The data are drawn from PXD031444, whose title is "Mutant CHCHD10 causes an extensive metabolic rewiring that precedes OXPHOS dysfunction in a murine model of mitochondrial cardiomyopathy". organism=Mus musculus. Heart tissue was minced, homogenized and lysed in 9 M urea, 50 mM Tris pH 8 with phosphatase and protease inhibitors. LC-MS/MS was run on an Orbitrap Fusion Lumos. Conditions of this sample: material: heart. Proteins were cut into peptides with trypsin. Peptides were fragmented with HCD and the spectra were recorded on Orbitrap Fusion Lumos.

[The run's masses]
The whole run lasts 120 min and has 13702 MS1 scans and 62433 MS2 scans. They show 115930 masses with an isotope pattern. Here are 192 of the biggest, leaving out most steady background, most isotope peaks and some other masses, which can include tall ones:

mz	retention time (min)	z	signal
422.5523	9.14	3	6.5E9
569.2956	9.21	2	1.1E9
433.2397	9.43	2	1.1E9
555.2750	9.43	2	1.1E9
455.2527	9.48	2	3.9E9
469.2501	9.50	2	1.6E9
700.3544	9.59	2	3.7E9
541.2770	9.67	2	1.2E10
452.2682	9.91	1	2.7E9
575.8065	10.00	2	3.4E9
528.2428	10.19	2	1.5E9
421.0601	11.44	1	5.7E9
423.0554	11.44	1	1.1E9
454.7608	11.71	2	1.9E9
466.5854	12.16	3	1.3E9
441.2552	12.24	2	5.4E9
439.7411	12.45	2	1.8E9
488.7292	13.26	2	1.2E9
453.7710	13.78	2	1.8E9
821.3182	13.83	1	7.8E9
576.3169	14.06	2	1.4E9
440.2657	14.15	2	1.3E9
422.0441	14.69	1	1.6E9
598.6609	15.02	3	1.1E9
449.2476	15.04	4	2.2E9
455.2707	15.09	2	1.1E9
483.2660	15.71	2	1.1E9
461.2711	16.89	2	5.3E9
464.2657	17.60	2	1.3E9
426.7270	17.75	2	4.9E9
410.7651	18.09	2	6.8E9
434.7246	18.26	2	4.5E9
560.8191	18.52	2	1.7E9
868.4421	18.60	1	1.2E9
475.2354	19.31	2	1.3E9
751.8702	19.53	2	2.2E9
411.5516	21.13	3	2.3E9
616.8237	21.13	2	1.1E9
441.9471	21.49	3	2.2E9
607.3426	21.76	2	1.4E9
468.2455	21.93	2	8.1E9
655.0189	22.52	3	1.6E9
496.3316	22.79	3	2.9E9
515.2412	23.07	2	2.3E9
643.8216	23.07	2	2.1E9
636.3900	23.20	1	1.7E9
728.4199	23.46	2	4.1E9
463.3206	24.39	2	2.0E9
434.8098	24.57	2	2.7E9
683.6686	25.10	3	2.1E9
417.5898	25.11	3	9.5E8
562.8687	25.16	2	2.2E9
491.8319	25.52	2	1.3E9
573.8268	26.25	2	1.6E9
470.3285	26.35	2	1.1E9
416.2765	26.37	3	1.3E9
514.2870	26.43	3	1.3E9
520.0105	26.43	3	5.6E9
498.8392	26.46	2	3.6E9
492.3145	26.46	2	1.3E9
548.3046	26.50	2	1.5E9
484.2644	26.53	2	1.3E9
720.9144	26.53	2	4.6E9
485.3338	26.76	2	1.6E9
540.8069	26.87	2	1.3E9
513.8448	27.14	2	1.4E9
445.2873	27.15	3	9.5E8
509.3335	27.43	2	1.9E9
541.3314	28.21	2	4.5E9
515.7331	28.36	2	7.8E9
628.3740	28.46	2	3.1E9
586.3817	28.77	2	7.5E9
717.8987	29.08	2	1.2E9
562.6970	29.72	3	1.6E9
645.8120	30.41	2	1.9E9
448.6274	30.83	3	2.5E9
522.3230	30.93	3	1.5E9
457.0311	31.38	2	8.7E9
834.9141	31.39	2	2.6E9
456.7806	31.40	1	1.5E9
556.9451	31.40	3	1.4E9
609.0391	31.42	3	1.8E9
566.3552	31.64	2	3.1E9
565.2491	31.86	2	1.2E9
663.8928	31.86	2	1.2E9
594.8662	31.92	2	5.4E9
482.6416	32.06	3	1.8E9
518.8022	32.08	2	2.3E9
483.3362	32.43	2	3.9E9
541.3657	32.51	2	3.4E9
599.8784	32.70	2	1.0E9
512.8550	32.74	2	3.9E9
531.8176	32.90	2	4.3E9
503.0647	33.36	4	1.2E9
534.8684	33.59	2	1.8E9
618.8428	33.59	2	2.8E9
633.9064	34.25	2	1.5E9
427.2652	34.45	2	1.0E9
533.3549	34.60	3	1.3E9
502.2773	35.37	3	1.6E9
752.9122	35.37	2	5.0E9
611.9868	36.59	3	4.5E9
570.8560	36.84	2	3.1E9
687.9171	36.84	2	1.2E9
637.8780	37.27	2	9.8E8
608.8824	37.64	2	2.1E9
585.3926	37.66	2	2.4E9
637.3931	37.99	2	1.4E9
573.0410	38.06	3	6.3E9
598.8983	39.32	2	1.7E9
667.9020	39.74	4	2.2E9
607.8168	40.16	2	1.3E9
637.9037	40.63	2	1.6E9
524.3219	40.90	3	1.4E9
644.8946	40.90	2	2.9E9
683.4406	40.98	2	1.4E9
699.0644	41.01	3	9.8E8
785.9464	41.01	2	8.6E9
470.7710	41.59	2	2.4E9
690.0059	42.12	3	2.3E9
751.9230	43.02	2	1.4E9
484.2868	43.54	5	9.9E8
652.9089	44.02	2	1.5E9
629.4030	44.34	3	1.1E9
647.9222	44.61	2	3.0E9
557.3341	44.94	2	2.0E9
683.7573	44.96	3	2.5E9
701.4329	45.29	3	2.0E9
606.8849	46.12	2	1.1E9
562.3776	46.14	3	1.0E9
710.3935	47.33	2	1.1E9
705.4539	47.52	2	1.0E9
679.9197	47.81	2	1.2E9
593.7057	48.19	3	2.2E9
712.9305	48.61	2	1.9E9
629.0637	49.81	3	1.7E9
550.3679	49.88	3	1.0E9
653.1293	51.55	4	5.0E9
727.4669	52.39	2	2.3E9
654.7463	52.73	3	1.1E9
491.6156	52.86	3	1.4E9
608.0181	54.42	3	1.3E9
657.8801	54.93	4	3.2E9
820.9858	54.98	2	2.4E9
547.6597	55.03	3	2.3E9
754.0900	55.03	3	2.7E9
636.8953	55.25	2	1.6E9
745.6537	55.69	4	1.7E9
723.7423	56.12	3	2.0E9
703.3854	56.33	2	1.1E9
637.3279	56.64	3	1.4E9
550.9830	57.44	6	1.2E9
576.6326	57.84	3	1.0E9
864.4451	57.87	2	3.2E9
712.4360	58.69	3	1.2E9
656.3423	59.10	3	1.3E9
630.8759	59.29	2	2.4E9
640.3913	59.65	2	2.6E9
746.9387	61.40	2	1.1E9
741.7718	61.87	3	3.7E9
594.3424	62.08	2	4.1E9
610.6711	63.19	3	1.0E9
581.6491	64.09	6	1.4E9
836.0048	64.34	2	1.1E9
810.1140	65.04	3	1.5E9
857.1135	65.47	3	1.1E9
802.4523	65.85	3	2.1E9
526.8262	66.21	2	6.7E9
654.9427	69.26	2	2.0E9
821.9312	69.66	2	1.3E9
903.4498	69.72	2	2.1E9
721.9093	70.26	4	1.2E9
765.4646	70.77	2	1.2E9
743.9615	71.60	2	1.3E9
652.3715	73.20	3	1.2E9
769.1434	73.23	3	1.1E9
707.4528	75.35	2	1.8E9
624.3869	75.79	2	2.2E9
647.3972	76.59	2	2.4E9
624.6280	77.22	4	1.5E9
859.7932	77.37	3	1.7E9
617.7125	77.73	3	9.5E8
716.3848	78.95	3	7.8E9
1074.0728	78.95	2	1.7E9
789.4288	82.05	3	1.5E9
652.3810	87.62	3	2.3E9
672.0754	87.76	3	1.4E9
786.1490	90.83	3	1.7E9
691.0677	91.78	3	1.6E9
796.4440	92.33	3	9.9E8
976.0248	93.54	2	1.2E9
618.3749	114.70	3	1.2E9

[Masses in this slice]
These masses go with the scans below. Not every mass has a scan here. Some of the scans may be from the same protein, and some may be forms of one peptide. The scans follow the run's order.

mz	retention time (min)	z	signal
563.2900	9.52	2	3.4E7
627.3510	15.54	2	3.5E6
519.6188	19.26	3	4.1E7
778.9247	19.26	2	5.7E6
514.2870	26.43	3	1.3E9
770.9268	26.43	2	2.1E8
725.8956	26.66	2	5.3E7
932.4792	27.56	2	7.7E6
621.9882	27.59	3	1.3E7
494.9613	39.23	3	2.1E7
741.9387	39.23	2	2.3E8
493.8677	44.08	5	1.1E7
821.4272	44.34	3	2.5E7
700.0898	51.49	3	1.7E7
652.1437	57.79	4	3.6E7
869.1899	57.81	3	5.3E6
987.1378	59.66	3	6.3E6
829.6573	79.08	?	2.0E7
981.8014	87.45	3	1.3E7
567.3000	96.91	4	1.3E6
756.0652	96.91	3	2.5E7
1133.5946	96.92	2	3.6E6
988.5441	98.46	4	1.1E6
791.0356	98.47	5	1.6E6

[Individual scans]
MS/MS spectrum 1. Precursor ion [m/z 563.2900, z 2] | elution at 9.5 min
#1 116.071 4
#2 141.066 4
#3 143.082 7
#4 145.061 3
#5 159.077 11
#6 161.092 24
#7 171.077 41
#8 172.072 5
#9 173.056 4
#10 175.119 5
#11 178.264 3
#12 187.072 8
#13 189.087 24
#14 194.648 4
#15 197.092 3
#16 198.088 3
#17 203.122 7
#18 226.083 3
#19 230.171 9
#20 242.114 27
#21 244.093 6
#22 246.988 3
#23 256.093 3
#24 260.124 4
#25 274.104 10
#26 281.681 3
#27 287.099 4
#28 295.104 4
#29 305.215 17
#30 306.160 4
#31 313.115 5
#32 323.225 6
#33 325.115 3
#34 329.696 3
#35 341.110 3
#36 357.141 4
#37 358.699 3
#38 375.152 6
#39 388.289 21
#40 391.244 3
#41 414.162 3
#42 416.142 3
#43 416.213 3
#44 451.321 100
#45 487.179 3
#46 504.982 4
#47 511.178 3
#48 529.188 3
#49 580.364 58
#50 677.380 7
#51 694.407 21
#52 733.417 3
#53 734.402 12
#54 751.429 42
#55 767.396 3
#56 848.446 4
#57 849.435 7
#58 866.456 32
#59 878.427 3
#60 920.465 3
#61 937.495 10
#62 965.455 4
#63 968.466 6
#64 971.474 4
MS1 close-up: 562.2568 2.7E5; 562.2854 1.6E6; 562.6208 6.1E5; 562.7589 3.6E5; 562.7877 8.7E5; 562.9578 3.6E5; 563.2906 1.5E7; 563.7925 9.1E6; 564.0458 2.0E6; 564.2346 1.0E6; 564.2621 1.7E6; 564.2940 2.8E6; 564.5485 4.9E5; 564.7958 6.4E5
Best match: TSADGNEK[TMTpro] - confident
Protein: 14-3-3 protein gamma (Ywhag, P61982)
Fragment assignments:
internal-SA-H2O 141.066
internal-DG-CO 145.061
internal-SA 159.077
a2 161.092
b2-H2O 171.077
internal-GN 172.072
internal-DG 173.056
internal-AD 187.072
b2 189.087
internal-NE-H2O 226.083
b3-H2O 242.114
internal-NE 244.093
internal-SAD-H2O 256.093
b3 260.124
internal-SAD 274.104
internal-DGN 287.099
cleaved tag 305.215
b4-H2O 357.141
b4 375.152
b5-H2O 414.162
internal-DGNE 416.142
y1 451.321
b6-NH3 529.188
y2 580.364
y3-NH3 677.380
y3 694.407
y4-H2O 733.417
y4-NH3 734.402
y4 751.429
y5-H2O 848.446
y5-NH3 849.435
y5 866.456
y6-NH3 920.465
y6 937.495

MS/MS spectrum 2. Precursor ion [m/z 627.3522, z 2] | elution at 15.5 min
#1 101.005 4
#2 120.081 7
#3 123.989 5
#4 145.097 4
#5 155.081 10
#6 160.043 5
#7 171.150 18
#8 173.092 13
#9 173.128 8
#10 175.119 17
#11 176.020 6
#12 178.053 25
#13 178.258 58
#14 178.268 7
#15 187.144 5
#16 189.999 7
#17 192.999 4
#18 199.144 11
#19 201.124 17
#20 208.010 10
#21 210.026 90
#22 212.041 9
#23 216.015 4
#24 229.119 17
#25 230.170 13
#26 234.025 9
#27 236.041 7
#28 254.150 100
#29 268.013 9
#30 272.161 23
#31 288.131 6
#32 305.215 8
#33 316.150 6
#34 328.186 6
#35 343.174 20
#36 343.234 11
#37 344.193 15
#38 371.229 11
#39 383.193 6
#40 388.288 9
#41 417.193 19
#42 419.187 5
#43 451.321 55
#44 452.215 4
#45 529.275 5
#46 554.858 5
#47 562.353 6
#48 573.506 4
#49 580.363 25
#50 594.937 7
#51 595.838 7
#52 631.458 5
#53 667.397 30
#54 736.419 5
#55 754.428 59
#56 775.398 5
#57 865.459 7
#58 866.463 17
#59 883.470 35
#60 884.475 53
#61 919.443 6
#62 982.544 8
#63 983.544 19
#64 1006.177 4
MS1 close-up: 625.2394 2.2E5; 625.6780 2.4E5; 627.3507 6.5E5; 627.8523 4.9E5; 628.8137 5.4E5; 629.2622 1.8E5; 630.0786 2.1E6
Best match: ATVVESSEK[TMTpro] - confident
Protein: 14-3-3 protein gamma (Ywhag, P61982)
Fragment assignments:
a2 145.097
b2-H2O 155.081
b2 173.092
b3-H2O 254.150
b3 272.161
cleaved tag 305.215
internal-VES 316.150
internal-VVE 328.186
a4 343.234
b4 371.229
y1 451.321
y2-H2O 562.353
y2 580.363
y3 667.397
y4-H2O 736.419
y4 754.428
y5-H2O 865.459
y5 883.470
y6 982.544

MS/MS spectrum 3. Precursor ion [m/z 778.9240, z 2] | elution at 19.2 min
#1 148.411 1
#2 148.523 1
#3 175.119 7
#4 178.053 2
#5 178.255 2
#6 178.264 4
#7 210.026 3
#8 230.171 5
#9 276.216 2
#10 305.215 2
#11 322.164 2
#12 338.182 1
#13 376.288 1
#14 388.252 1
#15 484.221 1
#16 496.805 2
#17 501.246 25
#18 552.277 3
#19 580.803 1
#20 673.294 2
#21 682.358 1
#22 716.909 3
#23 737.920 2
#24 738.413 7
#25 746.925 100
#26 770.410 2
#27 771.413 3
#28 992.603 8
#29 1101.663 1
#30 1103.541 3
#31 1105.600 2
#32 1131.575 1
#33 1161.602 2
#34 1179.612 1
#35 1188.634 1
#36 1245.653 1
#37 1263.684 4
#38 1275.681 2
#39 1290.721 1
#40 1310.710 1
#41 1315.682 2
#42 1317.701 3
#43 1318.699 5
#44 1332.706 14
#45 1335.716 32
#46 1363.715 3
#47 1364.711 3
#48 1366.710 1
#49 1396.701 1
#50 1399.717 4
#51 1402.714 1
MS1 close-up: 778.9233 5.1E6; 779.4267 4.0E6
Best match: [TMTpro]-M[Oxidation]K[TMTpro]GDYYR - confident
Protein: 14-3-3 protein gamma (Ywhag, P61982) (or a close relative)
Fragment assignments:
y1 175.119
cleaved tag 305.215
y2 338.182
y3-NH3 484.221
y3 501.246
y5 673.294
p-CH4SO++ 746.925
p-NH3++ 770.410
b4-CH4SO 992.603
y6 1105.600
b6-H2O 1364.711

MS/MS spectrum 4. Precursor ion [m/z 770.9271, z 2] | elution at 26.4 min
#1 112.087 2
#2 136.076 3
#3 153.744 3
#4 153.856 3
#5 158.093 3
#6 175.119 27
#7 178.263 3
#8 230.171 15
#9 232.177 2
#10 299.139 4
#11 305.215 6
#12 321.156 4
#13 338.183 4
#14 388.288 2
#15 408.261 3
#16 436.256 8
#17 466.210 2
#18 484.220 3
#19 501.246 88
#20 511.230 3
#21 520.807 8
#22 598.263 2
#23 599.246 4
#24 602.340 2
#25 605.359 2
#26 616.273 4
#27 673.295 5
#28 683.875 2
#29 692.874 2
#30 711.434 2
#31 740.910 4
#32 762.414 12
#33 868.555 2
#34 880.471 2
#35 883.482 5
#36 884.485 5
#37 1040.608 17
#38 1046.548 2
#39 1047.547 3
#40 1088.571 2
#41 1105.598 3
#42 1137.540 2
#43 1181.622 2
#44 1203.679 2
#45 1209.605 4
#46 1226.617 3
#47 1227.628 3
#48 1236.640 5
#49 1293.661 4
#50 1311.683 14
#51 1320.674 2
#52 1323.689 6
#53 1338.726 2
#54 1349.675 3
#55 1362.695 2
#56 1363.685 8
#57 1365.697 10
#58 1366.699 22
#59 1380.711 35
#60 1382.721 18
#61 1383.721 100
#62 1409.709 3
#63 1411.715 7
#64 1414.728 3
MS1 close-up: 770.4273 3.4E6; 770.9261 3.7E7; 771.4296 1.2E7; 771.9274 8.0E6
Against scan 3, this peptide measures about 15.99 Da lighter. The peaks in common include that scan's y1, y2, y3, y5 and y6.
Best match: [TMTpro]-MK[TMTpro]GDYYR - confident
Protein: 14-3-3 protein gamma (Ywhag, P61982) (or a close relative)
Fragment assignments:
immonium R-NH3 112.087
immonium Y 136.076
y1-NH3 158.093
y1 175.119
cleaved tag 305.215
y2-NH3 321.156
y2 338.183
a1 408.261
b1 436.256
y3-NH3 484.220
y3 501.246
b4++ 520.807
y4-H2O 598.263
y4-NH3 599.246
b5++ 602.340
internal-K[TMTpro]GD 605.359
y4 616.273
y5 673.295
b6++ 683.875
p-NH3++ 762.414
b2 868.555
b4 1040.608
y6-NH3 1088.571
y6 1105.598
b5 1203.679

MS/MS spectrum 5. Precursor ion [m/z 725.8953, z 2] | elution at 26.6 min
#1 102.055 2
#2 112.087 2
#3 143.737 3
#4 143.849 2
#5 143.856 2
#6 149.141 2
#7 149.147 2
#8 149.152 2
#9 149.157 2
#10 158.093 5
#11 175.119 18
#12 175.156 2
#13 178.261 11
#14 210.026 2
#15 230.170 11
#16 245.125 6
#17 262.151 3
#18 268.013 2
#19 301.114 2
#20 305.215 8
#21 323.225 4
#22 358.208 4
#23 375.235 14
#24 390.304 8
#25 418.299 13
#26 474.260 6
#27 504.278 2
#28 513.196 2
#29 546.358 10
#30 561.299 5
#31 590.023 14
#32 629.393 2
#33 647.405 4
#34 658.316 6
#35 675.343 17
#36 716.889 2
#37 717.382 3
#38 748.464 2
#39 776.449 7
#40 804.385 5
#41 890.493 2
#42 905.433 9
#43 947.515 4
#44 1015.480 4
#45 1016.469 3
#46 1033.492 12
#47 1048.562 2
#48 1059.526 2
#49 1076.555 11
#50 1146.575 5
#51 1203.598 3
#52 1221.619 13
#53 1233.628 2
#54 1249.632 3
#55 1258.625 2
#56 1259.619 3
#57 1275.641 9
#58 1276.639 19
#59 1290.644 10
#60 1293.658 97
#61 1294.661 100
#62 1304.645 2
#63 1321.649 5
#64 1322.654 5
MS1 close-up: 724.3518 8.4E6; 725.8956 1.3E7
Best match: [TMTpro]-LQTENGELSR - confident
Protein: Myosin-7 (Myh7, Q91Z83)
Fragment assignments:
immonium E 102.055
immonium R-NH3 112.087
y1-NH3 158.093
y1 175.119
y2-NH3 245.125
y2 262.151
internal-ENG 301.114
cleaved tag 305.215
y3-NH3 358.208
y3 375.235
a1 390.304
b1 418.299
y4 504.278
b2 546.358
y5 561.299
b3-H2O 629.393
b3 647.405
y6-NH3 658.316
y6 675.343
p-H2O++ 716.889
p-NH3++ 717.382
b4 776.449
y7 804.385
b5 890.493
y8 905.433
b6 947.515
y9-H2O 1015.480
y9-NH3 1016.469
y9 1033.492
a7 1048.562
b7-NH3 1059.526
b7 1076.555

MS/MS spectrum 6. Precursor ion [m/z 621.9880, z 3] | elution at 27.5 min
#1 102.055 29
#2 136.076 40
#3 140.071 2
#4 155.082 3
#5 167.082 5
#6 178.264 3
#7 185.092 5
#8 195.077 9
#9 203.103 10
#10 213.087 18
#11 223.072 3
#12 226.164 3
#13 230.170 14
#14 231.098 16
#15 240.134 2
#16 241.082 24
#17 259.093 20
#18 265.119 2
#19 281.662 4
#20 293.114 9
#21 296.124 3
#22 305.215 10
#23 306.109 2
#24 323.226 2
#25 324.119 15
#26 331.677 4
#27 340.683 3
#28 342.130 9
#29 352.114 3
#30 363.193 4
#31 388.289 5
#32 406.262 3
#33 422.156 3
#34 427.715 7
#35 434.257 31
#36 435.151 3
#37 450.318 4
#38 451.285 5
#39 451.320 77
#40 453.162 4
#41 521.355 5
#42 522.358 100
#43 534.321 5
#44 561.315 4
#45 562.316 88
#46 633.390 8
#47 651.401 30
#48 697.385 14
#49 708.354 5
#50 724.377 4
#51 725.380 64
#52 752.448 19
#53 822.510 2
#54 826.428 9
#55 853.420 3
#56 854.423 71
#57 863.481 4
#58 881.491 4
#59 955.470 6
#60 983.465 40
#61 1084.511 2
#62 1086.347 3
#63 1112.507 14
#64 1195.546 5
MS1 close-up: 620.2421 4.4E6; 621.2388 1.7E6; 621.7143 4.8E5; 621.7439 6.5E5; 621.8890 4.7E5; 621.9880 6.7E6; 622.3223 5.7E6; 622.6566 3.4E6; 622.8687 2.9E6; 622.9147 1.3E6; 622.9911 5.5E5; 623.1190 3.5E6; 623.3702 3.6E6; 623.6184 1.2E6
Best match: [TMTpro]-EQYEEETEAK[TMTpro] - confident
Protein: Myosin-7 (Myh7, Q91Z83)
Fragment assignments:
immonium E 102.055
immonium Y 136.076
internal-ET-CO 203.103
internal-ET-H2O 213.087
y1++ 226.164
internal-ET 231.098
internal-EE-H2O 241.082
internal-EE 259.093
internal-YE-CO 265.119
internal-YE 293.114
cleaved tag 305.215
a1 406.262
internal-YEE 422.156
b1 434.257
y1 451.320
y2 522.358
a2 534.321
b2 562.316
y3-H2O 633.390
y3 651.401
a3 697.385
b3-NH3 708.354
b3 725.380
y4 752.448
a4 826.428
b4 854.423
y5-H2O 863.481
y5 881.491
a5 955.470
b5 983.465
a6 1084.511
b6 1112.507
b7-H2O 1195.546

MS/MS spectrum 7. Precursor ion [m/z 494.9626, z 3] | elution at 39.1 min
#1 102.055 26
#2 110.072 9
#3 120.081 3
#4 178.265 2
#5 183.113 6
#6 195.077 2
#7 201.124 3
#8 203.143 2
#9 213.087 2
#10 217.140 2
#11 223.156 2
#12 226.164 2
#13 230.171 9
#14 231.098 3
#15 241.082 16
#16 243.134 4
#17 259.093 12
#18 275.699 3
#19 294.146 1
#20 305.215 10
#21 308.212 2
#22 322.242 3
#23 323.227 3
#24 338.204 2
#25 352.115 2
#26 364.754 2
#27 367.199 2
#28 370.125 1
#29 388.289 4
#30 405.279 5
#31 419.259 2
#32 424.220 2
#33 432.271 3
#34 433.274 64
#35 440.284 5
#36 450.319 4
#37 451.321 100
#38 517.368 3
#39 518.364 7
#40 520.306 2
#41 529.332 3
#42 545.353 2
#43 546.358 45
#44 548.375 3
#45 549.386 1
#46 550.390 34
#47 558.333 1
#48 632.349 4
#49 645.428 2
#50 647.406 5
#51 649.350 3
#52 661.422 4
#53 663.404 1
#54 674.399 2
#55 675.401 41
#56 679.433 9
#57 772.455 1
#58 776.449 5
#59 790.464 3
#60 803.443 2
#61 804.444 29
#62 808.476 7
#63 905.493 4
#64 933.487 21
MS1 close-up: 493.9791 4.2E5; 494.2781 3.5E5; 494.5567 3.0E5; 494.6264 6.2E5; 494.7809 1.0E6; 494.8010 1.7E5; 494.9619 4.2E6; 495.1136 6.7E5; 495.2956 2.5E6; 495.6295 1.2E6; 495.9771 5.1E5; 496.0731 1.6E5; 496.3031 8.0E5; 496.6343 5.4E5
Best match: [TMTpro]-QLEEEVK[TMTpro] - confident
Protein: Myosin-7 (Myh7, Q91Z83) (or a close relative)
Fragment assignments:
immonium E 102.055
y1++ 226.164
internal-EE-CO 231.098
internal-EE-H2O 241.082
internal-LE 243.134
internal-EE 259.093
y2++ 275.699
cleaved tag 305.215
a1 405.279
b1 433.274
y1 451.321
a2 518.364
b2-NH3 529.332
b2 546.358
y2 550.390
a3 647.406
y3-H2O 661.422
b3 675.401
y3 679.433
a4 776.449
y4-H2O 790.464
b4 804.444
y4 808.476
a5 905.493
b5 933.487

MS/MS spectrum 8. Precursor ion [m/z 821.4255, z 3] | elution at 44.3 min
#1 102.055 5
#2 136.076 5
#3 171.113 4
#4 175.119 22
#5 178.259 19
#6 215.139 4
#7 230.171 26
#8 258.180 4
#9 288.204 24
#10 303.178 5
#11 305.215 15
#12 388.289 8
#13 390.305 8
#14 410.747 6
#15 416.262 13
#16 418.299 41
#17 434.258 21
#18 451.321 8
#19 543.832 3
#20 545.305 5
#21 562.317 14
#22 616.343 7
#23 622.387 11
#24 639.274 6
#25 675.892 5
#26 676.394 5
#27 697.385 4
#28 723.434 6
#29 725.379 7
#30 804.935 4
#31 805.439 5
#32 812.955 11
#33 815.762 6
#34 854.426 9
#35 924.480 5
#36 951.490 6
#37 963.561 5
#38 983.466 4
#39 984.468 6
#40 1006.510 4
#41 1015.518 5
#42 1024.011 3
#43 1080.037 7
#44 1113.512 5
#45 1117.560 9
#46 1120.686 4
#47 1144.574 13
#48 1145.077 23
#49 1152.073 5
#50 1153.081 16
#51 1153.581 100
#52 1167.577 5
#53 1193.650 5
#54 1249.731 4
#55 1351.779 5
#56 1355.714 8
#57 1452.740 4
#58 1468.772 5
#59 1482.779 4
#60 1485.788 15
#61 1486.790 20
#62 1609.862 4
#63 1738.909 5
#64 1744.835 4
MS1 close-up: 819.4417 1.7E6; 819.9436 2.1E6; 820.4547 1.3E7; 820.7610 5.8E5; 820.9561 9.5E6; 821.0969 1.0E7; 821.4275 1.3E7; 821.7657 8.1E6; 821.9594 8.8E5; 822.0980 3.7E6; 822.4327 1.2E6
Best match: no confident match

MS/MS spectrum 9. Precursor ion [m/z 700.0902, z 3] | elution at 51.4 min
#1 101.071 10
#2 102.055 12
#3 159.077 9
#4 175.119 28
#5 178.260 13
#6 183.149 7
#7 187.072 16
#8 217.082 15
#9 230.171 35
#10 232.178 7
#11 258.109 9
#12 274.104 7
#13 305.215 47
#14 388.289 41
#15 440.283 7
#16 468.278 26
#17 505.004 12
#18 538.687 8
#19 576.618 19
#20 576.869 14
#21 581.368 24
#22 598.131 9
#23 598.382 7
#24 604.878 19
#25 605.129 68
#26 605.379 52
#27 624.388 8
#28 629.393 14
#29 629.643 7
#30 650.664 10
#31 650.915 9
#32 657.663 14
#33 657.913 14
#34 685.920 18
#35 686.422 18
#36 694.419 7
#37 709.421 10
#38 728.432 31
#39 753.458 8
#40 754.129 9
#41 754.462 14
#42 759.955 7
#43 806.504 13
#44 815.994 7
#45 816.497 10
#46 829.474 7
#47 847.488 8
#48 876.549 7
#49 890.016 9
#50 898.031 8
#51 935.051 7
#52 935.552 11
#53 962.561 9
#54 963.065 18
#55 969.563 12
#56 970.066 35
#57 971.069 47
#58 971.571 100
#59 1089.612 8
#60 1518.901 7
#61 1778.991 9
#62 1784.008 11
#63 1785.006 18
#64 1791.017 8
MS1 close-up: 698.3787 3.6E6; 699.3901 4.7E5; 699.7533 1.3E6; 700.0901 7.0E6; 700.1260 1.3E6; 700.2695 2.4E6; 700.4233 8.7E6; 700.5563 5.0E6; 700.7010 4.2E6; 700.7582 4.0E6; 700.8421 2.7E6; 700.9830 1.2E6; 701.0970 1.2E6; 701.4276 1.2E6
Best match: [TMTpro]-YIQQTK[TMTpro]PLTLER - fairly confident
Protein: Cleavage and polyadenylation specificity factor subunit 5 (Nudt21, Q9CQF3)
Fragment assignments:
immonium Q 101.071
immonium E 102.055
y1 175.119
cleaved tag 305.215
a1 440.283
b1 468.278
b2 581.368
b6++ 685.920
y9-H2O++ 686.422
p-NH3+++ 694.419
b3 709.421
y6 728.432
y11++ 815.994
y11++ 13C 816.497

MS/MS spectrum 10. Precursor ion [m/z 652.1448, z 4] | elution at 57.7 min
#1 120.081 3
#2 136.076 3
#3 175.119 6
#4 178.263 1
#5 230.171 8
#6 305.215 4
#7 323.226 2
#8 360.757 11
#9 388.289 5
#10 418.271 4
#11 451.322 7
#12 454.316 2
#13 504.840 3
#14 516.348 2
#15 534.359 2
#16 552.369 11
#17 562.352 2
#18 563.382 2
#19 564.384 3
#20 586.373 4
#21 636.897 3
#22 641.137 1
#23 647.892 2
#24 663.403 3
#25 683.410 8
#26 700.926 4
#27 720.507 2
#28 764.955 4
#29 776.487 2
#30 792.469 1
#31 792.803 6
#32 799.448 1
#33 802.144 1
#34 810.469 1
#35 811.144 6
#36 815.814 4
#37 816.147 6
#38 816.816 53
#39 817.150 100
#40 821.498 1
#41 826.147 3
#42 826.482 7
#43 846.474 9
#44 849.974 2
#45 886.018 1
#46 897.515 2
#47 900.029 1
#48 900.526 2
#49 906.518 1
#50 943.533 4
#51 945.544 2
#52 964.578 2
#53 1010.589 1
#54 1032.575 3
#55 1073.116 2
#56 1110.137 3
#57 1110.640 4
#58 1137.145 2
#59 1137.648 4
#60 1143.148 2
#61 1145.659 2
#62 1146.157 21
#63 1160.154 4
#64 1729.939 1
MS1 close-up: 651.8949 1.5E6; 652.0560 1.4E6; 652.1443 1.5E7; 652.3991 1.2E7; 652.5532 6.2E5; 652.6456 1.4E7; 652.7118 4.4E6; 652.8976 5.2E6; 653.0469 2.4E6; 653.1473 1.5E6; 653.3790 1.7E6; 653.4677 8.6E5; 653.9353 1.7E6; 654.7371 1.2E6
Best match: [TMTpro]-GK[TMTpro]LTYTQQLEDLK[TMTpro]R - confident
Protein: Myosin-7 (Myh7, Q91Z83)
Fragment assignments:
immonium Y 136.076
y1 175.119
cleaved tag 305.215
y3++ 360.757
y4++ 418.271
b3++ 454.316
b4++ 504.840
b5++ 586.373
b6++ 636.897
p-NH3++++ 647.892
b7++ 700.926
y3 720.507
b8++ 764.955
y10++ 799.448
b9++ 821.498
y11++ 849.974
b10++ 886.018
y12-H2O++ 897.515
y12++ 906.518
b11++ 943.533
y5 964.578

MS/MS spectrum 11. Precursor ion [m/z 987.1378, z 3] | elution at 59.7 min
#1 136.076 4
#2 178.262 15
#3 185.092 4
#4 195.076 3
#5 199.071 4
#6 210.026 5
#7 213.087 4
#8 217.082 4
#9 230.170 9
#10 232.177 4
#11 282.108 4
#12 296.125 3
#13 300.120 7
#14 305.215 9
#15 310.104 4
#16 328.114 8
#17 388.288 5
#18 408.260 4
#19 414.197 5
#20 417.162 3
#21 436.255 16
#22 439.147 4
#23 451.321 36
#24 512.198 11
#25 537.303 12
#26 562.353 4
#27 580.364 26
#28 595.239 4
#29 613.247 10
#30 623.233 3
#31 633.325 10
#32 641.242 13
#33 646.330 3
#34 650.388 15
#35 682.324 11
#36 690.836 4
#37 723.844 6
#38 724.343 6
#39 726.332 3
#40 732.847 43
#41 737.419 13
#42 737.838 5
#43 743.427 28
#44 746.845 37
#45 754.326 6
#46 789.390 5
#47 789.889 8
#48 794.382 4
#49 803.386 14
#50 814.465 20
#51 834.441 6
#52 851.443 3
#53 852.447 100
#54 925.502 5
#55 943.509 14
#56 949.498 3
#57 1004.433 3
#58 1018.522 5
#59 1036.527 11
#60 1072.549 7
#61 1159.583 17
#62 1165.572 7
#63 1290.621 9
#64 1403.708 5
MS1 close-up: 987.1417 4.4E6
Best match: [TMTpro]-MTLSDPSEM[Oxidation]DELMSEEAYEK[TMTpro] - fairly confident
Protein: Glycine cleavage system H protein, mitochondrial (Gcsh, Q91WK5)
Fragment assignments:
immonium Y 136.076
internal-PS 185.092
internal-SE-H2O 199.071
internal-DP 213.087
internal-SE 217.082
internal-SDP-H2O 282.108
internal-SDP 300.120
cleaved tag 305.215
a1 408.260
internal-SEEA 417.162
b1 436.255
y1 451.321
b2 537.303
y2-H2O 562.353
y2 580.364
b3 650.388
b4 737.419
y3 743.427
y4 814.465
b5-H2O 834.441
b5 852.447
y5-H2O 925.502
y5 943.509
b6 949.498
b7-H2O 1018.522
b7 1036.527
y6 1072.549
y7 1159.583
b8 1165.572
y8 1290.621
y9 1403.708

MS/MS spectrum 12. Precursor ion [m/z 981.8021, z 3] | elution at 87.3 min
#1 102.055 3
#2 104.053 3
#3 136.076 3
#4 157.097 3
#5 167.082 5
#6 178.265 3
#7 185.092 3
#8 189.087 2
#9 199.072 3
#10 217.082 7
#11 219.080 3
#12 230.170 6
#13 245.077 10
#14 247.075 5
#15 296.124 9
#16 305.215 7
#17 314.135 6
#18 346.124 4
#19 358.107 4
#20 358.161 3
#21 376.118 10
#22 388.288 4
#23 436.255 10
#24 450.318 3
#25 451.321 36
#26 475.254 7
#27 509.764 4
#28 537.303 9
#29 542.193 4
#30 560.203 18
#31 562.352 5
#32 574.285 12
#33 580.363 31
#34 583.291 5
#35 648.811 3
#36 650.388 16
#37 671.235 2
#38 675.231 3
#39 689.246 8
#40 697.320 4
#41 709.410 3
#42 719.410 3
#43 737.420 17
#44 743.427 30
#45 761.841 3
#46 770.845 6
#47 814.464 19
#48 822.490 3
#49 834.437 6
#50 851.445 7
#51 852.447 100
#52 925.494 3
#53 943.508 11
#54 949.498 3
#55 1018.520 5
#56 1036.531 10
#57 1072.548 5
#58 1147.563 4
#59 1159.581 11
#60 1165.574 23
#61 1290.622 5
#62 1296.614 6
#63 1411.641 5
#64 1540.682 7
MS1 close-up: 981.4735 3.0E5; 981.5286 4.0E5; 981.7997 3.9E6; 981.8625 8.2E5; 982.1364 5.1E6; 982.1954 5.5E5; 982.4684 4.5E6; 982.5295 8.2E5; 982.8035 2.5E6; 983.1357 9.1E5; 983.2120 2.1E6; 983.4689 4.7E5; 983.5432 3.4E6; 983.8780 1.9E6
Against scan 11, this peptide measures about 16.01 Da lighter. Shared peaks include that scan's y1, y2, y3, y4, y5, y6, y7 and y8.
Best match: [TMTpro]-MTLSDPSEMDELMSEEAYEK[TMTpro] - confident
Protein: Glycine cleavage system H protein, mitochondrial (Gcsh, Q91WK5)
Fragment assignments:
immonium E 102.055
immonium M 104.053
immonium Y 136.076
internal-PS-CO 157.097
internal-PS-H2O 167.082
internal-PS 185.092
internal-SE-CO 189.087
internal-SE-H2O 199.072
internal-SE 217.082
internal-MS 219.080
internal-DE 245.077
internal-MD 247.075
internal-PSE-H2O 296.124
cleaved tag 305.215
internal-PSE 314.135
internal-SEE 346.124
internal-EMD-H2O 358.107
internal-DEL 358.161
internal-EMD 376.118
b1 436.255
y1 451.321
b2 537.303
internal-PSEMD 560.203
y2-H2O 562.352
y2 580.363
b3 650.388
internal-PSEMDE 689.246
b4-H2O 719.410
b4 737.420
y3 743.427
y4 814.464
b5-H2O 834.437
b5 852.447
y5-H2O 925.494
y5 943.508
b6 949.498
b7-H2O 1018.520
b7 1036.531
y6 1072.548
b8-H2O 1147.563
y7 1159.581
b8 1165.574
y8 1290.622
b9 1296.614
b10 1411.641
b11 1540.682

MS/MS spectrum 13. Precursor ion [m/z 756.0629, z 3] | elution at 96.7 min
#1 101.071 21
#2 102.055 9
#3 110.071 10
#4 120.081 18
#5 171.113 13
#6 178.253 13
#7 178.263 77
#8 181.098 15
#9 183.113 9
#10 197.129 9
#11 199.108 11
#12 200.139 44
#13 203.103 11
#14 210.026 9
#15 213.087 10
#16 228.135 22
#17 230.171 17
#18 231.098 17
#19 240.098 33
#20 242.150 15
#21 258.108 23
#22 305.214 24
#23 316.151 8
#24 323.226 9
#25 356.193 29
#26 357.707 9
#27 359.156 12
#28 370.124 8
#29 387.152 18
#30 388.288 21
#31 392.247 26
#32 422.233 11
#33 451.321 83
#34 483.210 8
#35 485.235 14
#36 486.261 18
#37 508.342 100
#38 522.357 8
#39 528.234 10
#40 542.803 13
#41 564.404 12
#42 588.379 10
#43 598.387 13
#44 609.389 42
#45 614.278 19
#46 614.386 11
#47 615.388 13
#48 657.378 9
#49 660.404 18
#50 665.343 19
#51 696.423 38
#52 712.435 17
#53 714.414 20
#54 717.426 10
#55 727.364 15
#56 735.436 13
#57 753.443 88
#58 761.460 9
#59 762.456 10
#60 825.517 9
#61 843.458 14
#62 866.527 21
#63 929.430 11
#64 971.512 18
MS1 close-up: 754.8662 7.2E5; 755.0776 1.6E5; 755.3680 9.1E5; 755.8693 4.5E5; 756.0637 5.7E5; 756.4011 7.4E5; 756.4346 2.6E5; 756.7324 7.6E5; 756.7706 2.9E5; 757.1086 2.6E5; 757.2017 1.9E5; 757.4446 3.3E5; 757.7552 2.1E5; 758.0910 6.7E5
Best match: NLQEEISDLTEQLGSTGK[TMTpro] - confident
Protein: Myosin-7 (Myh7, Q91Z83)
Fragment assignments:
immonium Q 101.071
immonium E 102.055
internal-LG 171.113
a2 200.139
internal-TE-CO 203.103
internal-TE-H2O 213.087
b2 228.135
internal-TE 231.098
internal-QE-H2O 240.098
internal-LQ 242.150
internal-QE 258.108
cleaved tag 305.214
internal-ISD 316.151
b3 356.193
internal-TEQ 359.156
internal-QEE 387.152
y1 451.321
b4 485.235
y2 508.342
y3 609.389
b5 614.278
y4 696.423
b6 727.364
y5-H2O 735.436
y5 753.443
y6 866.527
b8 929.430

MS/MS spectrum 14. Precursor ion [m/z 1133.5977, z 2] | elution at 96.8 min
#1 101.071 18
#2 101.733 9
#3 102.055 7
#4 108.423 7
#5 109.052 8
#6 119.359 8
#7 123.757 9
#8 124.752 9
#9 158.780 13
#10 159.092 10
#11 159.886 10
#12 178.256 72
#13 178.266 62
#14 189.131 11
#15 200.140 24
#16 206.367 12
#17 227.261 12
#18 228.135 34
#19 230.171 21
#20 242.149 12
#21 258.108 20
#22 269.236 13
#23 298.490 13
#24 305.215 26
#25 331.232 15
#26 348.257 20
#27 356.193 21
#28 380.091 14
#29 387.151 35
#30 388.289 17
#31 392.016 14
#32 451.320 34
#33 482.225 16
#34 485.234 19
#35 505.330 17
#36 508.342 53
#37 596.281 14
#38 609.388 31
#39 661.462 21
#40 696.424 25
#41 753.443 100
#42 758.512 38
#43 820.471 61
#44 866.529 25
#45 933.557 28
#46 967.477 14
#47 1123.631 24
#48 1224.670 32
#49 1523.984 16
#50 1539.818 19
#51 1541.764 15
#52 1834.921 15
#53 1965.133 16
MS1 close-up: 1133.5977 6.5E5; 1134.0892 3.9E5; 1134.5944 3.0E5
The same neutral mass as scan 13, in a different charge state and at about the same time. Shared peaks include scan 13's b3, b4, y1, y2, y3, y4, y5 and y6.
Best match: NLQEEISDLTEQLGSTGK[TMTpro] - confident
Protein: Myosin-7 (Myh7, Q91Z83)
Fragment assignments:
immonium Q 101.071
immonium E 102.055
a2 200.140
b2 228.135
cleaved tag 305.215
b3 356.193
internal-QEE 387.151
y1 451.320
b4 485.234
y2 508.342
y3 609.388
y4 696.424
y5 753.443
y6 866.529
y8 1123.631
y9 1224.670
y12 1539.818

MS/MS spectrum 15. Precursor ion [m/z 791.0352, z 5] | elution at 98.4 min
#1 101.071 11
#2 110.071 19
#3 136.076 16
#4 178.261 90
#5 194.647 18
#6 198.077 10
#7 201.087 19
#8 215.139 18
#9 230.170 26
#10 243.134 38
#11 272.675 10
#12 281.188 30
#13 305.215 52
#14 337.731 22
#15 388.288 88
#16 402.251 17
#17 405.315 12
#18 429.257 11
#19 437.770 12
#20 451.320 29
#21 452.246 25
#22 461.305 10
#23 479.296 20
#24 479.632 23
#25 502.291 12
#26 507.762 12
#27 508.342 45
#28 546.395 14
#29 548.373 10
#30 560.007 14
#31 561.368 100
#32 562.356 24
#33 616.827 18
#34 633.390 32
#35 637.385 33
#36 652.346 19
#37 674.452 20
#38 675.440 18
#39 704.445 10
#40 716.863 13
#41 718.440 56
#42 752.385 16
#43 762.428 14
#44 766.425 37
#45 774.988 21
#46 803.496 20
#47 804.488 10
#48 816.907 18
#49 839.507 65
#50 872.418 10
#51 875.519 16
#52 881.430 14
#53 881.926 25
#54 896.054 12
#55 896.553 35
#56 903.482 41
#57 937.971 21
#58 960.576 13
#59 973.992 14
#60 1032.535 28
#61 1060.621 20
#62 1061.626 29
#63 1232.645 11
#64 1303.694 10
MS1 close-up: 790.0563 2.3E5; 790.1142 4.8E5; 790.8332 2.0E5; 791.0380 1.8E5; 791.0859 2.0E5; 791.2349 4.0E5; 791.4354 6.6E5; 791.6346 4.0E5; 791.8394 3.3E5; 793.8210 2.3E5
Best match: K[TMTpro]QLEAEK[TMTpro]LELQSALEEAEASLEHEEGK[TMTpro] - fairly confident; [TMTpro]-KQLEAEK[TMTpro]LELQSALEEAEASLEHEEGK[TMTpro] - doubtful
Protein: Myosin-7 (Myh7, Q91Z83)
Fragment assignments (top candidate):
immonium Q 101.071
immonium H 110.071
internal-EA 201.087
internal-LE-CO 215.139
internal-LE 243.134
b2-NH3++ 272.675
b2++ 281.188
cleaved tag 305.215
b3++ 337.731
b4++ 402.251
a1 405.315
b5-NH3++ 429.257
b5++ 437.770
y1 451.320
y5++ 452.246
b7+++ 479.296
b7+++ 13C 479.632
b6++ 502.291
y6-H2O++ 507.762
y2 508.342
internal-K[TMTpro]L 546.395
b9+++ 560.007
b2 561.368
internal-EK[TMTpro] 562.356
y8++ 616.827
internal-AEK[TMTpro] 633.390
y3 637.385
y9++ 652.346
b3 674.452
internal-EK[TMTpro]L 675.440
y10++ 716.863
b7++ 718.440
y11++ 752.385
internal-EAEK[TMTpro] 762.428
y4 766.425
b8++ 774.988
b4 803.496
y12++ 816.907
b9++ 839.507
y13-H2O++ 872.418
y13++ 881.430
y13++ 13C 881.926
b10++ 896.054
y5 903.482
y14++ 937.971
y6 1032.535
y8 1232.645
y9 1303.694

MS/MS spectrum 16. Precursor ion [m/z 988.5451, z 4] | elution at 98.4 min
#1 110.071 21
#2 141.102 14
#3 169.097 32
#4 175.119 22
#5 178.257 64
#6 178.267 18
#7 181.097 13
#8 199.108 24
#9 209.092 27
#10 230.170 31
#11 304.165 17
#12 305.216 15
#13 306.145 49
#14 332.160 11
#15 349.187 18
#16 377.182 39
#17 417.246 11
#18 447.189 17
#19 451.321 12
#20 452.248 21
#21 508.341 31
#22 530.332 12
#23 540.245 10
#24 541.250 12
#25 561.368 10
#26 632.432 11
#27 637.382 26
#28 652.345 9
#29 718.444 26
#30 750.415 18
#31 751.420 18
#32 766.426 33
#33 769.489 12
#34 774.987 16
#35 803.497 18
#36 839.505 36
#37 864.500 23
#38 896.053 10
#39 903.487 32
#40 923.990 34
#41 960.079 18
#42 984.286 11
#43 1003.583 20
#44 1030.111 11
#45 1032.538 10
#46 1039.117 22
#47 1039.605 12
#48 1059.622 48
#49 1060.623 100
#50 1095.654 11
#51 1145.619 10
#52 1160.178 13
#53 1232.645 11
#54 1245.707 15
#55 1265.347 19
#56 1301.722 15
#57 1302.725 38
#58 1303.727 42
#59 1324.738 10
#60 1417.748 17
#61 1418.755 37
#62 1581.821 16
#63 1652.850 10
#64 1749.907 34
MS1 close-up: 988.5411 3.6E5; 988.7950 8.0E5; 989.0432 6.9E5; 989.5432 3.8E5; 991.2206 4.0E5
Same neutral mass as scan 15, at another charge and at about the same time. The peaks in common include scan 15's y2, y3, y4, y5, y5++, y6, y8 and y9++.
Best match: K[TMTpro]QLEAEK[TMTpro]LELQSALEEAEASLEHEEGK[TMTpro] - tentative; [TMTpro]-KQLEAEK[TMTpro]LELQSALEEAEASLEHEEGK[TMTpro] - tentative
Protein: Myosin-7 (Myh7, Q91Z83)
Fragment assignments (top candidate):
immonium H 110.071
cleaved tag 305.216
y1 451.321
y5++ 452.248
y2 508.341
b2 561.368
y3 637.382
y9++ 652.345
b7++ 718.444
y4 766.426
b8++ 774.987
b4 803.497
b9++ 839.505
b10++ 896.053
y5 903.487
b11++ 960.079
p-NH3++++ 984.286
b6 1003.583
b13-H2O++ 1030.111
y6 1032.538
b13++ 1039.117
b14++ 1095.654
y7 1145.619
b15++ 1160.178
y8 1232.645
b18++ 1324.738

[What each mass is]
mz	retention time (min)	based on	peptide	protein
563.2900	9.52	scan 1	TSADGNEK[TMTpro]	Ywhag
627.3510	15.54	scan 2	ATVVESSEK[TMTpro]	Ywhag
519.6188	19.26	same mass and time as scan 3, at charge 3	[TMTpro]-M[Oxidation]K[TMTpro]GDYYR	Ywhag (or a close relative)
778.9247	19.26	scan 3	[TMTpro]-M[Oxidation]K[TMTpro]GDYYR	Ywhag (or a close relative)
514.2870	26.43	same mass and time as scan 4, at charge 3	[TMTpro]-MK[TMTpro]GDYYR	Ywhag (or a close relative)
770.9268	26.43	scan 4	[TMTpro]-MK[TMTpro]GDYYR	Ywhag (or a close relative)
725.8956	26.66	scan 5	[TMTpro]-LQTENGELSR	Myh7
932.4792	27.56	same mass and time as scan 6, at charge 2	[TMTpro]-EQYEEETEAK[TMTpro]	Myh7
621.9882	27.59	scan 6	[TMTpro]-EQYEEETEAK[TMTpro]	Myh7
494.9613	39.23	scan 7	[TMTpro]-QLEEEVK[TMTpro]	Myh7 (or a close relative)
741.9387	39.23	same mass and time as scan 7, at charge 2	[TMTpro]-QLEEEVK[TMTpro]	Myh7 (or a close relative)
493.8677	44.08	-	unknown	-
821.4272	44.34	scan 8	unknown	-
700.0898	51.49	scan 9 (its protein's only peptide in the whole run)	[TMTpro]-YIQQTK[TMTpro]PLTLER	Nudt21 (rests on one peptide)
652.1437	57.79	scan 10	[TMTpro]-GK[TMTpro]LTYTQQLEDLK[TMTpro]R	Myh7
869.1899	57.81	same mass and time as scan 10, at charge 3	[TMTpro]-GK[TMTpro]LTYTQQLEDLK[TMTpro]R	Myh7
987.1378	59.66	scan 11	[TMTpro]-MTLSDPSEM[Oxidation]DELMSEEAYEK[TMTpro]	Gcsh
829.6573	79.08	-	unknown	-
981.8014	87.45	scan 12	[TMTpro]-MTLSDPSEMDELMSEEAYEK[TMTpro]	Gcsh
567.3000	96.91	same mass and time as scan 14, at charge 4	NLQEEISDLTEQLGSTGK[TMTpro]	Myh7
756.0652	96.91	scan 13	NLQEEISDLTEQLGSTGK[TMTpro]	Myh7
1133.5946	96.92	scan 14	NLQEEISDLTEQLGSTGK[TMTpro]	Myh7
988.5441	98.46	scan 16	K[TMTpro]QLEAEK[TMTpro]LELQSALEEAEASLEHEEGK[TMTpro] (site uncertain)	Myh7
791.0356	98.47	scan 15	K[TMTpro]QLEAEK[TMTpro]LELQSALEEAEASLEHEEGK[TMTpro] (site uncertain)	Myh7

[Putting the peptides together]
- Scans 1, 2, 3 and 4: 3 peptides of 14-3-3 protein gamma (Ywhag, P61982). These scans cover residues 70-77, 126-132 and 144-152 of its 247 residues. 1 of the peptides could also come from a close relative.
- Scans 5, 6, 7, 10, 13, 14, 15 and 16: 6 peptides of Myosin-7 (Myh7, Q91Z83). These scans cover residues 1280-1289, 1304-1324, 1345-1354, 1504-1521 and 1531-1557 of its 1935 residues. 1 of the peptides could also come from a close relative.